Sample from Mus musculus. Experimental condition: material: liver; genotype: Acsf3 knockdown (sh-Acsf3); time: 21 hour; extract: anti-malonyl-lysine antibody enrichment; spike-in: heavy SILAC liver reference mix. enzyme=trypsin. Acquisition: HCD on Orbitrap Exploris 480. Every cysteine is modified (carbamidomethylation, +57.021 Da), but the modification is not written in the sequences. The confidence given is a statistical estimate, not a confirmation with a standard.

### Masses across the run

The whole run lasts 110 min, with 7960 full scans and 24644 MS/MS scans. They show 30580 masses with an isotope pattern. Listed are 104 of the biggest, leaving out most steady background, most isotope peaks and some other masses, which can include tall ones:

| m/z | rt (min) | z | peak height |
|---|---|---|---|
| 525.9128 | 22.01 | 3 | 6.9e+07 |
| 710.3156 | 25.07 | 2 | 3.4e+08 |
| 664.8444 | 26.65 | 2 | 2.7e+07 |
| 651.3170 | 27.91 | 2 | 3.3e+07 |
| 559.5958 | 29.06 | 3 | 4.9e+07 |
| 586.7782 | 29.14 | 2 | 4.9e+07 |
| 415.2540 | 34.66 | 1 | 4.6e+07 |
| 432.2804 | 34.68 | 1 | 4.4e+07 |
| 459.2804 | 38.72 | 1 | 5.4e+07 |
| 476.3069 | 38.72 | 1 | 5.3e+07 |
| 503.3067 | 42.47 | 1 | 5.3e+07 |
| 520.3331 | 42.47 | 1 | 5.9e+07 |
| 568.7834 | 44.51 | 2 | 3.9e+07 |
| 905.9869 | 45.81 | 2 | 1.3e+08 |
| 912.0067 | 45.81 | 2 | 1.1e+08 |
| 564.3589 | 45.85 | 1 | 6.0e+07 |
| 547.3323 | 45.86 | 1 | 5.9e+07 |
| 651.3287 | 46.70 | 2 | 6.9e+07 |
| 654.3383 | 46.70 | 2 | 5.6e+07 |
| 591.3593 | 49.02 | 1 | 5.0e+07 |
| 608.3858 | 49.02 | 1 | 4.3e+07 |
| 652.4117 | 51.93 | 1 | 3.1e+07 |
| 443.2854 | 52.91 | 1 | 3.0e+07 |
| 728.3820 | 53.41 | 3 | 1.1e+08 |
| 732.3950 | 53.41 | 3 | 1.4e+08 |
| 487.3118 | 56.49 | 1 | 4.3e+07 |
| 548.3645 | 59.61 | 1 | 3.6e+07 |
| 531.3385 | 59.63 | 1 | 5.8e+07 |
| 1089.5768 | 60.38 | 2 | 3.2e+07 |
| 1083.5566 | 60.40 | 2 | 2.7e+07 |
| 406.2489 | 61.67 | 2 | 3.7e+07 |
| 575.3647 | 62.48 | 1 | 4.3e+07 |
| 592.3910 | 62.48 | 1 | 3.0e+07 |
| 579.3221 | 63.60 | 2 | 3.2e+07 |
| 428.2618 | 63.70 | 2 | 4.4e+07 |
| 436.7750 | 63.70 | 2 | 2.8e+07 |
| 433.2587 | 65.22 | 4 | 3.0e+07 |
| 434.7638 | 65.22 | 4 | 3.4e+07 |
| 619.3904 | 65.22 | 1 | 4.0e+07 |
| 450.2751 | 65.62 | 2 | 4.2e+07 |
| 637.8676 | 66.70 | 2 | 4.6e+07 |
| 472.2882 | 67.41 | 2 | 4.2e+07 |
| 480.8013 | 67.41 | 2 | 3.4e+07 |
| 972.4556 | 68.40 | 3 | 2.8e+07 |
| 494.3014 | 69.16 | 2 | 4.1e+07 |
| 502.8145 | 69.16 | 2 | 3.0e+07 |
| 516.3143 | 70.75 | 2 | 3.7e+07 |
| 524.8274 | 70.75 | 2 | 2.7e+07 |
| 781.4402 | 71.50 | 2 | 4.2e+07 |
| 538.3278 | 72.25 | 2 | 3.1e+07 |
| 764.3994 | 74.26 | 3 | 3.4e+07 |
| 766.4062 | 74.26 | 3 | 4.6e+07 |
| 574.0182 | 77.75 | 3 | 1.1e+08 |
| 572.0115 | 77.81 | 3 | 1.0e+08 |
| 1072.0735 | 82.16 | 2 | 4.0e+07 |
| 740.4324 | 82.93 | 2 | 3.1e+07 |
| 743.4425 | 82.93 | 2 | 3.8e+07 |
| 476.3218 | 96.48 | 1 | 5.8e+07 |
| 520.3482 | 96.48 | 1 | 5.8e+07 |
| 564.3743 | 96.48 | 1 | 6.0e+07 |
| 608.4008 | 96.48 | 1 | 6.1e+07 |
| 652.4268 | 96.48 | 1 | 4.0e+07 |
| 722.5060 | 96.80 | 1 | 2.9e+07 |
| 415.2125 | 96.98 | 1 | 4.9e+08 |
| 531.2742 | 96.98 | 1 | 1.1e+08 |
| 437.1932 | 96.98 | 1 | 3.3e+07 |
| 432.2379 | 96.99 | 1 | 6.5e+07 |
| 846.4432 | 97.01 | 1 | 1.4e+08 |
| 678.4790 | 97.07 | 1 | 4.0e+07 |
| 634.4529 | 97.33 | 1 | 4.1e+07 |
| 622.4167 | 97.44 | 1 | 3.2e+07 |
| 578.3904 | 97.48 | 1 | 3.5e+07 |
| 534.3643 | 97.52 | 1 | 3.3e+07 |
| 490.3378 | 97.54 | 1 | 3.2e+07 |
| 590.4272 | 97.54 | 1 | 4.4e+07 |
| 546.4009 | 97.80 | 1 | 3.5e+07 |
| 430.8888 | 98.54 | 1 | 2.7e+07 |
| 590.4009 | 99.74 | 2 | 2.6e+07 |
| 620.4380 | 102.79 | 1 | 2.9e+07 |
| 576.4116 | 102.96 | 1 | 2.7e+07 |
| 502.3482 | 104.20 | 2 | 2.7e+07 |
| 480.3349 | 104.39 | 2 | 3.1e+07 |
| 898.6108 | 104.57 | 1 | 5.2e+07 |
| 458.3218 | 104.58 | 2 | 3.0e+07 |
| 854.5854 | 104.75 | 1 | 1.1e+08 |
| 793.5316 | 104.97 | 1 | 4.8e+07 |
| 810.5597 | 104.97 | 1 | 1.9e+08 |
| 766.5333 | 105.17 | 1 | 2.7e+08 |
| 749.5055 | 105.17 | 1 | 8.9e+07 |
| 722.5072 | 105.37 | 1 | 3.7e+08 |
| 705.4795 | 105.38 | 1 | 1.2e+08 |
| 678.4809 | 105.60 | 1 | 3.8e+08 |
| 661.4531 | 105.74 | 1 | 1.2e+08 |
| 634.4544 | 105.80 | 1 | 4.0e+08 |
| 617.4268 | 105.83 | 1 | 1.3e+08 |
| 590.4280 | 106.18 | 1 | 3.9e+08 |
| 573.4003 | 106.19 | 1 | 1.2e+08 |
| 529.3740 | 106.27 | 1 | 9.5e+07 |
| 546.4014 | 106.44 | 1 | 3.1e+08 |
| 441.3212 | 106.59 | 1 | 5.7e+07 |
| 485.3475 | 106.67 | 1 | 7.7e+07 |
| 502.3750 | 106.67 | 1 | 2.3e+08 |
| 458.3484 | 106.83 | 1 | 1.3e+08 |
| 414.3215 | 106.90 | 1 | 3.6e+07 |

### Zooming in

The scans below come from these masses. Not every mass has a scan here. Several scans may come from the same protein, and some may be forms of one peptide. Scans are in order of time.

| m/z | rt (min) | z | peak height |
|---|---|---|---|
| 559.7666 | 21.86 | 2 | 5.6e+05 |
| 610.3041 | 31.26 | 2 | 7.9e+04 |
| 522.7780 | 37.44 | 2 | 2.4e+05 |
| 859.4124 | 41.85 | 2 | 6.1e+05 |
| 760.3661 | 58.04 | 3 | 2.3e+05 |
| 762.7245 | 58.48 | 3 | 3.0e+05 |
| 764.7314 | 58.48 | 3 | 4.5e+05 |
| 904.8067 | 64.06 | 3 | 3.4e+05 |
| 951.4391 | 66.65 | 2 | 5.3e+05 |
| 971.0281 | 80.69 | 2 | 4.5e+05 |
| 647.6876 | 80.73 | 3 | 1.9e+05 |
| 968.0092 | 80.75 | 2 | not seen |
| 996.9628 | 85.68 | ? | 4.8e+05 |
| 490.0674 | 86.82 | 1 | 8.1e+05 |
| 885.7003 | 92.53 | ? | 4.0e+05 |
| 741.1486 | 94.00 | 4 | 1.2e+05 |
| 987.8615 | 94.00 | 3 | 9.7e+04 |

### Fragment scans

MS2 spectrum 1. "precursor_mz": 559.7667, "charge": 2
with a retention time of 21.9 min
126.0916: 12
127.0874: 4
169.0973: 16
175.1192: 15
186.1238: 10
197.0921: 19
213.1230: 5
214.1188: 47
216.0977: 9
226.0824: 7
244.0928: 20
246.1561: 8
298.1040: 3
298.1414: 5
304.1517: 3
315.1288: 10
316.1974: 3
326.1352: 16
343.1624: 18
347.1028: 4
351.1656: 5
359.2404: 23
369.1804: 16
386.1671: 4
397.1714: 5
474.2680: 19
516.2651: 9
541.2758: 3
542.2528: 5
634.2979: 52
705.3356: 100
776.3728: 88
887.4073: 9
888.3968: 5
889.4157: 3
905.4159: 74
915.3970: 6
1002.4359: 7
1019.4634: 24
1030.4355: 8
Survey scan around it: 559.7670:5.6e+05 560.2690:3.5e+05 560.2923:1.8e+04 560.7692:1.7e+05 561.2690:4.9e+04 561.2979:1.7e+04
Peak labels: 175.12 is y1 | 246.16 is y2 | 359.24 is y3 | 474.27 is y4 | 634.30 is y5 | 705.34 is y6 | 776.37 is y7 | 905.42 is y8 | 1019.46 is y9 | 214.12 is b2 | 343.16 is b3 | 887.41 is y8-H2O | 888.40 is y8-NH3 | 1002.44 is y9-NH3 | 197.09 is b2-NH3 | 326.14 is b3-NH3 | 397.17 is b4-NH3 | 186.12 is a2 | 216.10 is internal NE-CO | 226.08 is internal NE-H2O | 244.09 is internal NE | 315.13 is internal NEA | 347.10 is internal ACD | 386.17 is internal NEAA
Peptide candidates: {"VNEAACDIAR": "99%"}

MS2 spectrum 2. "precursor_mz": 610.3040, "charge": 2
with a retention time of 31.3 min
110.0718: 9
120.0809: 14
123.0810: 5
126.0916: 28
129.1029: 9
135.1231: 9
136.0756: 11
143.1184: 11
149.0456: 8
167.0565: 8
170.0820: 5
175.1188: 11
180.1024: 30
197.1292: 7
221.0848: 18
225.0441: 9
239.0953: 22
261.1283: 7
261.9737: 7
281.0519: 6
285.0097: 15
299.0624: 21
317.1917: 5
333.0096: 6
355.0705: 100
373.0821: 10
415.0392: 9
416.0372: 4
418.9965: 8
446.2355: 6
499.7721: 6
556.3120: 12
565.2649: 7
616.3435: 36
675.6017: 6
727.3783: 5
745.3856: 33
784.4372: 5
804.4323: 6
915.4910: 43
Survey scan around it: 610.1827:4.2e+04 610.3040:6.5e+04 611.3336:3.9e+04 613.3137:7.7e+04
Peak labels: 175.12 is y1 | 317.19 is y3 | 446.24 is y4 | 616.34 is y6 | 745.39 is y7 | 261.13 is b2 | 727.38 is y7-H2O | 197.13 is b2-CH4SO
Peptide candidates: {"LM[Oxidation]K[Malonyl]EGLEAAR": "99%"}

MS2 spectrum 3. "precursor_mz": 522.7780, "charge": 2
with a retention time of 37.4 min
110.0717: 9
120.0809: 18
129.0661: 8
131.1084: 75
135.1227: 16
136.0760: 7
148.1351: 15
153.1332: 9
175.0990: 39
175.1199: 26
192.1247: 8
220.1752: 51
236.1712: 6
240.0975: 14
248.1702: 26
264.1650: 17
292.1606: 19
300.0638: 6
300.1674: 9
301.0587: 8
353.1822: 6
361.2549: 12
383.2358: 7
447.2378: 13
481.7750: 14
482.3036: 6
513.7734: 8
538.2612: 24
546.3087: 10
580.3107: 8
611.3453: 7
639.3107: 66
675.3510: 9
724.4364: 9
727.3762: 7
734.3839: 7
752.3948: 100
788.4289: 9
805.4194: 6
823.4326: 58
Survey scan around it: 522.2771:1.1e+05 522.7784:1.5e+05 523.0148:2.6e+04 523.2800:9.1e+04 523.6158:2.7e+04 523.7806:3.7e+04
Peak labels: 153.13 is y1 | 300.17 is y2 | 447.24 is y3 | 546.31 is y4 | 675.35 is y5 | 788.43 is y6 | 135.12 is y1-H2O | 236.17 is y2-CH4SO | 724.44 is y6-CH4SO | 240.10 is b2-NH3 | 353.18 is b3-NH3 | 580.31 is b5-H2O | 727.38 is b6-H2O | 513.77 is precursor-H2O(2+) | 120.08 is F immonium
Peptide candidates: {"QQLEVFM[Oxidation]K[Label:13C(6)]": "99%"}

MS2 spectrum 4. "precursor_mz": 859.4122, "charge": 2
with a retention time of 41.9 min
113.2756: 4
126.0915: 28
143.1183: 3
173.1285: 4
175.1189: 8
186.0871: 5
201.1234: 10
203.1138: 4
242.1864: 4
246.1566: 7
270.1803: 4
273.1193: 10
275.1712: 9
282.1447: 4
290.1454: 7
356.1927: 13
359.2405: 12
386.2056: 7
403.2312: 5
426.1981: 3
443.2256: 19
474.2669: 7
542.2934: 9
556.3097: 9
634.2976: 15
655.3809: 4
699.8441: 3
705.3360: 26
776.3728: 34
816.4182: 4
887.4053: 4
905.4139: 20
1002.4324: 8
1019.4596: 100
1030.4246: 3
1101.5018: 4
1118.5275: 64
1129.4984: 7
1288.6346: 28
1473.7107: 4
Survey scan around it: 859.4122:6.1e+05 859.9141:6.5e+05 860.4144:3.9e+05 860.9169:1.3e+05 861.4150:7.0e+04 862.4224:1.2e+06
Against scan 1, this peptide measures about 599.29 Da heavier. Recurring here: that scan's y2, y3, y4, y5, y6, y7, y8 and y9.
Peak labels: 175.12 is y1 | 246.16 is y2 | 359.24 is y3 | 474.27 is y4 | 634.30 is y5 | 705.34 is y6 | 776.37 is y7 | 905.41 is y8 | 1019.46 is y9 | 1118.53 is y10 | 201.12 is b2 | 386.21 is b4 | 887.41 is y8-H2O | 1002.43 is y9-NH3 | 1101.50 is y10-NH3 | 173.13 is a2 | 186.09 is internal GQ | 273.12 is internal SGQ
Peptide candidates: {"ISGQK[Malonyl]VNEAACDIAR": "99%"}

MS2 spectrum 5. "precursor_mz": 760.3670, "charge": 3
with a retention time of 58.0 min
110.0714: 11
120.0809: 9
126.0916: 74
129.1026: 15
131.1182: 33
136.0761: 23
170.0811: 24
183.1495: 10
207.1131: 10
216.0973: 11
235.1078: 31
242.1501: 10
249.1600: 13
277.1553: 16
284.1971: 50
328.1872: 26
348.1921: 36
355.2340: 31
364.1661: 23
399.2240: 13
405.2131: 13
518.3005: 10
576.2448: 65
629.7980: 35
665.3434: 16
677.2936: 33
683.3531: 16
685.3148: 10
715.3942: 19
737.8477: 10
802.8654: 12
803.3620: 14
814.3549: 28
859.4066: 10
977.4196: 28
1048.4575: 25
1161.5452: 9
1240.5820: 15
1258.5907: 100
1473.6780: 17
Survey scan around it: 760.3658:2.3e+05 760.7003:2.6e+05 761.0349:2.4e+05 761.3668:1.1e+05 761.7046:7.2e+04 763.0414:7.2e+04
Peak labels: 364.17 is y3 | 576.24 is y5 | 677.29 is y6 | 814.35 is y7 | 977.42 is y8 | 1048.46 is y9 | 1161.55 is y10 | 1258.59 is y11 | 629.80 is y11(2+) | 1473.68 is y13 | 802.87 is y14(2+) | 859.41 is y15(2+) | 328.19 is b2 | 399.22 is b3 | 129.10 is y1-H2O | 1240.58 is y11-H2O | 685.31 is y12-NH3(2+) | 207.11 is internal AY-CO | 216.10 is internal SQ | 235.11 is internal AY | 249.16 is internal YL-CO | 277.16 is internal YL | 348.19 is internal AYL | 683.35 is internal PLAYHT | 110.07 is H immonium | 136.08 is Y immonium | 803.36 is y14(2+) iso1
Peptide candidates: {"LK[Malonyl]AYLMSQPLAYHTPDCGK": "99%"}

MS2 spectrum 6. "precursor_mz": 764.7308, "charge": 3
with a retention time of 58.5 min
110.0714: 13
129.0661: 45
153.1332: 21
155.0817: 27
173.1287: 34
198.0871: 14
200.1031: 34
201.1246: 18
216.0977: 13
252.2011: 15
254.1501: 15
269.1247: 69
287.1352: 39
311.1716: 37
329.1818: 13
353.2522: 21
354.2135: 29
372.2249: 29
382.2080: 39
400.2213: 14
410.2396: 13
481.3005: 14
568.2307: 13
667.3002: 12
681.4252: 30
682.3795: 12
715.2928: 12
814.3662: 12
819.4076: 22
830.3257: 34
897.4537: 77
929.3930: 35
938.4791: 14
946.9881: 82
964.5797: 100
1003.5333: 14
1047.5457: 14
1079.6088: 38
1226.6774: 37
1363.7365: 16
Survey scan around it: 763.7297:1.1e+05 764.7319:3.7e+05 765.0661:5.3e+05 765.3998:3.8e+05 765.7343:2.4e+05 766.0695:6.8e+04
Peak labels: 153.13 is y1 | 252.20 is y2 | 353.25 is y3 | 681.43 is y6 | 964.58 is y9 | 1079.61 is y10 | 1226.68 is y11 | 1363.74 is y12 | 819.41 is y14(2+) | 897.45 is y16(2+) | 946.99 is y17(2+) | 1003.53 is y18(2+) | 129.07 is b2 | 200.10 is b3 | 287.14 is b4 | 400.22 is b5 | 938.48 is y17-NH3(2+) | 269.12 is b4-H2O | 382.21 is b5-H2O | 372.22 is a5 | 173.13 is internal SI-CO | 198.09 is internal GAS-H2O | 201.12 is internal SI | 216.10 is internal GAS | 311.17 is internal SLQ-H2O | 329.18 is internal SLQ | 110.07 is H immonium
Peptide candidates: {"AGASIVGVNCHFDPSVSLQTVK[Label:13C(6)]": "99%"}

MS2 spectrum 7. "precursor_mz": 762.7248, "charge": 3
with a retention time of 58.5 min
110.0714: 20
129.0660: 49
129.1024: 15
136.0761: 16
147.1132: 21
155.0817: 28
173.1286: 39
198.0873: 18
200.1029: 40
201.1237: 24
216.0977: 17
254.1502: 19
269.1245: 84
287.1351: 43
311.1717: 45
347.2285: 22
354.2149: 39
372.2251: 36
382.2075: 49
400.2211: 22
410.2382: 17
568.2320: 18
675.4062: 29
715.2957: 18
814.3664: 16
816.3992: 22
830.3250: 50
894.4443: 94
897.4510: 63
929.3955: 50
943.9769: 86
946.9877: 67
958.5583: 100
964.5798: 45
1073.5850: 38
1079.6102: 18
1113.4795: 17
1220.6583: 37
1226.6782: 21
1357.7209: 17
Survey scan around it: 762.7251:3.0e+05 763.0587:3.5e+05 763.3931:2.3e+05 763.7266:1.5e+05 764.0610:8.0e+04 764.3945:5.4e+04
Relative to scan 6, the neutral mass is about 6.02 Da lighter. The peaks in common include that scan's b2, b3, b4 and b5. Shifted by that mass: that scan's y1 to 147.11, y3 to 347.23, y6 to 675.41, y9 to 958.56, y10 to 1073.59.
Peak labels: 147.11 is y1 | 347.23 is y3 | 675.41 is y6 | 958.56 is y9 | 1073.59 is y10 | 1220.66 is y11 | 1357.72 is y12 | 816.40 is y14(2+) | 894.44 is y16(2+) | 943.98 is y17(2+) | 129.07 is b2 | 200.10 is b3 | 287.14 is b4 | 400.22 is b5 | 129.10 is y1-H2O | 269.12 is b4-H2O | 382.21 is b5-H2O | 372.23 is a5 | 173.13 is internal SI-CO | 198.09 is internal GAS-H2O | 201.12 is internal SI | 216.10 is internal GAS | 110.07 is H immonium
Peptide candidates: {"AGASIVGVNCHFDPSVSLQTVK": "99%"}

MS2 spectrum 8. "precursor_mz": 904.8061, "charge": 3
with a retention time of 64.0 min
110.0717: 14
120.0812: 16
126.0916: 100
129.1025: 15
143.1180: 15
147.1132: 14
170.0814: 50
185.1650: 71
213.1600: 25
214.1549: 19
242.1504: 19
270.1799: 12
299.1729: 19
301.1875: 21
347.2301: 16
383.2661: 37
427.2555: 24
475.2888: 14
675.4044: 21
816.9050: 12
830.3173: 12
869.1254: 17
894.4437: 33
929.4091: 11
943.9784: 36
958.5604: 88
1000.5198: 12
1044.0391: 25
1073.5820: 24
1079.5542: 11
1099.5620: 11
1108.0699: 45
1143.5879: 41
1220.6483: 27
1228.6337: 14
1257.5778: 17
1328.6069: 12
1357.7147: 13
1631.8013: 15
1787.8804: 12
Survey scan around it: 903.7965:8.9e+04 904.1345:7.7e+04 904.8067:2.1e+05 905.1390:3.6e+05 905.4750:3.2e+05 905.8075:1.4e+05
Compared with scan 7, this peptide measures about 426.24 Da heavier. The peaks in common include that scan's y3, y6, y9, y10, y11, y12, y16(2+) and y17(2+).
Peak labels: 147.11 is y1 | 347.23 is y3 | 475.29 is y4 | 675.40 is y6 | 958.56 is y9 | 1073.58 is y10 | 1220.65 is y11 | 1357.71 is y12 | 1631.80 is y14 | 1787.88 is y16 | 894.44 is y16(2+) | 943.98 is y17(2+) | 1000.52 is y18(2+) | 1044.04 is y19(2+) | 1079.55 is y20(2+) | 1108.07 is y21(2+) | 1143.59 is y22(2+) | 213.16 is b2 | 427.26 is b3 | 129.10 is y1-H2O | 1099.56 is y21-NH3(2+) | 185.17 is a2 | 214.15 is internal LQ-CO | 242.15 is internal LQ | 270.18 is internal IVG | 110.07 is H immonium | 120.08 is F immonium
Peptide candidates: {"LVK[Malonyl]AGASIVGVNCHFDPSVSLQTVK": "99%"}

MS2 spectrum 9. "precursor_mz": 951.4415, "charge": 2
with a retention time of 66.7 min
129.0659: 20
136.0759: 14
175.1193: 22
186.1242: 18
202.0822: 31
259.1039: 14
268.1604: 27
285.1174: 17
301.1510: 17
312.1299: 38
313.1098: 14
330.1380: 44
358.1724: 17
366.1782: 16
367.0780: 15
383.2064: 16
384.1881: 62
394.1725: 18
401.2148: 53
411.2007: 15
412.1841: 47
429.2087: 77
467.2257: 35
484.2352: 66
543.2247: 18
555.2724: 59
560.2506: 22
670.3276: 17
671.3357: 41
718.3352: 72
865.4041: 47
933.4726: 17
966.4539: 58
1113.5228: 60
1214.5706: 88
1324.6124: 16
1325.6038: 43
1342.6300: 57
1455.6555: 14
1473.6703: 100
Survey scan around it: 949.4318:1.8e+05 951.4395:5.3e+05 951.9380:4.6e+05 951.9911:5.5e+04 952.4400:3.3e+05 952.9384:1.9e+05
Peak labels: 268.16 is y2 | 484.24 is y4 | 555.27 is y5 | 718.34 is y6 | 865.40 is y7 | 966.45 is y8 | 1113.52 is y9 | 1214.57 is y10 | 1342.63 is y11 | 1473.67 is y12 | 129.07 is b2 | 330.14 is b4 | 429.21 is b5 | 560.25 is b6 | 1324.61 is y11-H2O | 1325.60 is y11-NH3 | 1455.66 is y12-H2O | 312.13 is b4-H2O | 411.20 is b5-H2O | 412.18 is b5-NH3 | 543.22 is b6-NH3 | 401.21 is a5 | 202.08 is internal SN | 259.10 is internal GSN | 301.15 is internal SNV | 358.17 is internal GSNV | 136.08 is Y immonium
Peptide candidates: {"AGSNVMQTFTFYASEDK[Label:13C(6)]": "99%"}

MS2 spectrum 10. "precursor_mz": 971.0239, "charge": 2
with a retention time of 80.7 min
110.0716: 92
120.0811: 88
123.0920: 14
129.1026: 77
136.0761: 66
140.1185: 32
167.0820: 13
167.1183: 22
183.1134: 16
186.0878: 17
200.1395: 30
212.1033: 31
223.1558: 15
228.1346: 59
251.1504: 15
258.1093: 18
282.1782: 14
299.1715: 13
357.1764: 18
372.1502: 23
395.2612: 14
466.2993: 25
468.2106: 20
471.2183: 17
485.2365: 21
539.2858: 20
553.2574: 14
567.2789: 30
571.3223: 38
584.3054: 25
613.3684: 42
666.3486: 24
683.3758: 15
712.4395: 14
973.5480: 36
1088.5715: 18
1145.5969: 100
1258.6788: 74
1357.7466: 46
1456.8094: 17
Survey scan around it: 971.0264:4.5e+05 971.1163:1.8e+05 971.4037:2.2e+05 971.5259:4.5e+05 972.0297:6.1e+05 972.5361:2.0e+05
Peak labels: 282.18 is y2 | 395.26 is y3 | 466.30 is y4 | 613.37 is y5 | 712.44 is y6 | 973.55 is y9 | 1088.57 is y10 | 1145.60 is y11 | 1258.68 is y12 | 1357.75 is y13 | 1456.81 is y14 | 228.13 is b2 | 299.17 is b3 | 485.24 is b5 | 584.31 is b6 | 683.38 is b7 | 468.21 is b5-NH3 | 567.28 is b6-NH3 | 666.35 is b7-NH3 | 200.14 is a2 | 186.09 is internal NA | 258.11 is internal AGE | 357.18 is internal AGEV | 372.15 is internal NAGE | 120.08 is F immonium
Peptide candidates: {"LNAGEVVIGDGGFVFALEK[Label:13C(6)]": "99%"}

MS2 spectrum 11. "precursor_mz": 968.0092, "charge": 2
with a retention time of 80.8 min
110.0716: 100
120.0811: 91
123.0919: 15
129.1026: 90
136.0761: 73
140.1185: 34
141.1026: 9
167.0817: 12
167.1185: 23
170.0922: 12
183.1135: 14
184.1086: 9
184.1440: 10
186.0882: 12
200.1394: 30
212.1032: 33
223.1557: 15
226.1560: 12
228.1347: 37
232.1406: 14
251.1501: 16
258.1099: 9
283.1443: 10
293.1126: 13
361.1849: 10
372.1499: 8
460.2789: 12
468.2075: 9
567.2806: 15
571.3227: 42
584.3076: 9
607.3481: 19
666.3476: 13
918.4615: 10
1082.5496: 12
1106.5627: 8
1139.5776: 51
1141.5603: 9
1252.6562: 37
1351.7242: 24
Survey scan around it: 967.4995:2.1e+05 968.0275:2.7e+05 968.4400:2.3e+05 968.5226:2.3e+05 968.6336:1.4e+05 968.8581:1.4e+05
Against scan 10, this peptide measures about 6.03 Da lighter. Recurring here: scan 10's b2 and b6. Moved by the same mass: that scan's y4 to 460.28, y5 to 607.35, y11 to 1139.58, y12 to 1252.66, y13 to 1351.72.
Peak labels: 460.28 is y4 | 607.35 is y5 | 1139.58 is y11 | 1252.66 is y12 | 1351.72 is y13 | 228.13 is b2 | 584.31 is b6 | 1082.55 is b12 | 129.10 is y1-H2O | 468.21 is b5-NH3 | 567.28 is b6-NH3 | 666.35 is b7-NH3 | 200.14 is a2 | 258.11 is internal AGE | 372.15 is internal NAGE | 120.08 is F immonium
Peptide candidates: {"LNAGEVVIGDGGFVFALEK": "90%"}

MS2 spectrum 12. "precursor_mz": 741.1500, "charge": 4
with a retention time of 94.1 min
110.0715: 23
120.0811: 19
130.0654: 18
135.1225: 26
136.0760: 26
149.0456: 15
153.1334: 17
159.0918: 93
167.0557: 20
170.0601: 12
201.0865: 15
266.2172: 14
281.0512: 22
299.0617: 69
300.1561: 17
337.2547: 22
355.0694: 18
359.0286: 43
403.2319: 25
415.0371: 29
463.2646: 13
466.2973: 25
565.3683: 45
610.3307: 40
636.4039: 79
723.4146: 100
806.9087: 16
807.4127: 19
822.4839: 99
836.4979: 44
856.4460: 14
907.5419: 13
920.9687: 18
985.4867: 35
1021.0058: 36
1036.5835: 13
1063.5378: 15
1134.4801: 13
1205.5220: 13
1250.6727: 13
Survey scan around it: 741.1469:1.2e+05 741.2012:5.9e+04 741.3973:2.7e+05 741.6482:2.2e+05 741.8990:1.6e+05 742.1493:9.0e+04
Peak labels: 153.13 is y1 | 266.22 is y2 | 337.25 is y3 | 466.30 is y4 | 565.37 is y5 | 636.40 is y6 | 822.48 is y7 | 1250.67 is y11 | 1063.54 is y18(2+) | 463.26 is b4 | 610.33 is b5 | 723.41 is b6 | 836.50 is b7 | 907.54 is b8 | 1036.58 is b9 | 806.91 is b13(2+) | 856.45 is b14(2+) | 920.97 is b15(2+) | 985.49 is b16(2+) | 1021.01 is b17(2+) | 135.12 is y1-H2O | 403.23 is y7-NH3(2+) | 201.09 is internal AE | 300.16 is internal EAV | 110.07 is H immonium | 120.08 is F immonium | 136.08 is Y immonium | 159.09 is W immonium | 807.41 is b13(2+) iso1
Peptide candidates: {"K[Label:13C(6)]NVDFLIAEYFEHVEEAVWAVEALK[Label:13C(6)]": "90%"}

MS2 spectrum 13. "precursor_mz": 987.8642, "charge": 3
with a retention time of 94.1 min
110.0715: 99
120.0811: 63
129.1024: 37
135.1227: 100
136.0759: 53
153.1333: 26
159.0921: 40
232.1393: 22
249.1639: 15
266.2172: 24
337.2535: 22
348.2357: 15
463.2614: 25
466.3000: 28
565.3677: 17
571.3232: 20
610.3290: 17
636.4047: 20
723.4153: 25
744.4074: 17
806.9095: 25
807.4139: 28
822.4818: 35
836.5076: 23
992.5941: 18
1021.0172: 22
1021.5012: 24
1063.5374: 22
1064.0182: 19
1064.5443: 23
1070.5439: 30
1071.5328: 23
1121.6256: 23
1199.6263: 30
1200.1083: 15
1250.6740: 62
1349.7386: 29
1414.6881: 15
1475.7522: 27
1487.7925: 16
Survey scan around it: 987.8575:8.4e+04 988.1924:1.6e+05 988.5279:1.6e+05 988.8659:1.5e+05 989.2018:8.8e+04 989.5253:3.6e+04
The same neutral mass as scan 12, at another charge and at about the same time. Shared peaks include scan 12's y2, y3, y4, y5, y6, y7, y11 and y18(2+).
Peak labels: 153.13 is y1 | 266.22 is y2 | 337.25 is y3 | 466.30 is y4 | 565.37 is y5 | 636.40 is y6 | 822.48 is y7 | 992.59 is y9 | 1121.63 is y10 | 1250.67 is y11 | 1349.74 is y12 | 1063.54 is y18(2+) | 249.16 is b2 | 348.24 is b3 | 463.26 is b4 | 610.33 is b5 | 723.42 is b6 | 836.51 is b7 | 1199.63 is b10 | 1475.75 is b12 | 806.91 is b13(2+) | 1021.02 is b17(2+) | 1070.54 is b18(2+) | 135.12 is y1-H2O | 232.14 is b2-NH3 | 110.07 is H immonium | 120.08 is F immonium | 136.08 is Y immonium | 159.09 is W immonium | 807.41 is b13(2+) iso1
Peptide candidates: {"K[Label:13C(6)]NVDFLIAEYFEHVEEAVWAVEALK[Label:13C(6)]": "90%"}

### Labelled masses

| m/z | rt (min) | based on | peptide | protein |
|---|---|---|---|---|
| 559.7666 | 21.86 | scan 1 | VNEAACDIAR | Bhmt |
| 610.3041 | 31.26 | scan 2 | LM[Oxidation]K[Malonyl]EGLEAAR | Bhmt |
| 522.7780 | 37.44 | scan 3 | QQLEVFM[Oxidation]K[Label:13C(6)] | Bhmt |
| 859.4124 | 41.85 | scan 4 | ISGQK[Malonyl]VNEAACDIAR | Bhmt |
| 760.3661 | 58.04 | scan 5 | LK[Malonyl]AYLMSQPLAYHTPDCGK | Bhmt |
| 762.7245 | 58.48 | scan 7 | AGASIVGVNCHFDPSVSLQTVK | Bhmt |
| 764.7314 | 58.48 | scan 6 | AGASIVGVNCHFDPSVSLQTVK[Label:13C(6)] | Bhmt |
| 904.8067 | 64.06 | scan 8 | LVK[Malonyl]AGASIVGVNCHFDPSVSLQTVK | Bhmt |
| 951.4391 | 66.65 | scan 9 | AGSNVMQTFTFYASEDK[Label:13C(6)] | Bhmt |
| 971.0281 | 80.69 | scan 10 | LNAGEVVIGDGGFVFALEK[Label:13C(6)] | Bhmt |
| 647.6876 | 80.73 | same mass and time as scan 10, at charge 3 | LNAGEVVIGDGGFVFALEK[Label:13C(6)] | Bhmt |
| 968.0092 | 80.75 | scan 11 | LNAGEVVIGDGGFVFALEK | Bhmt |
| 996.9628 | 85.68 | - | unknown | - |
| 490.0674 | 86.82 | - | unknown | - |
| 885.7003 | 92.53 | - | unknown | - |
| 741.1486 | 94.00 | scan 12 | K[Label:13C(6)]NVDFLIAEYFEHVEEAVWAVEALK[Label:13C(6)] | Bhmt |
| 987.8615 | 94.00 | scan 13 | K[Label:13C(6)]NVDFLIAEYFEHVEEAVWAVEALK[Label:13C(6)] | Bhmt |

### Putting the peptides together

- Scans 1, 2, 3, 4, 5, 6, 7, 8, 9, 10, 11, 12 and 13: 10 peptides of Betaine--homocysteine S-methyltransferase 1 (Bhmt, O35490). These scans cover residues 17-35, 66-82, 94-108, 143-175 and 205-258 of its 407 residues.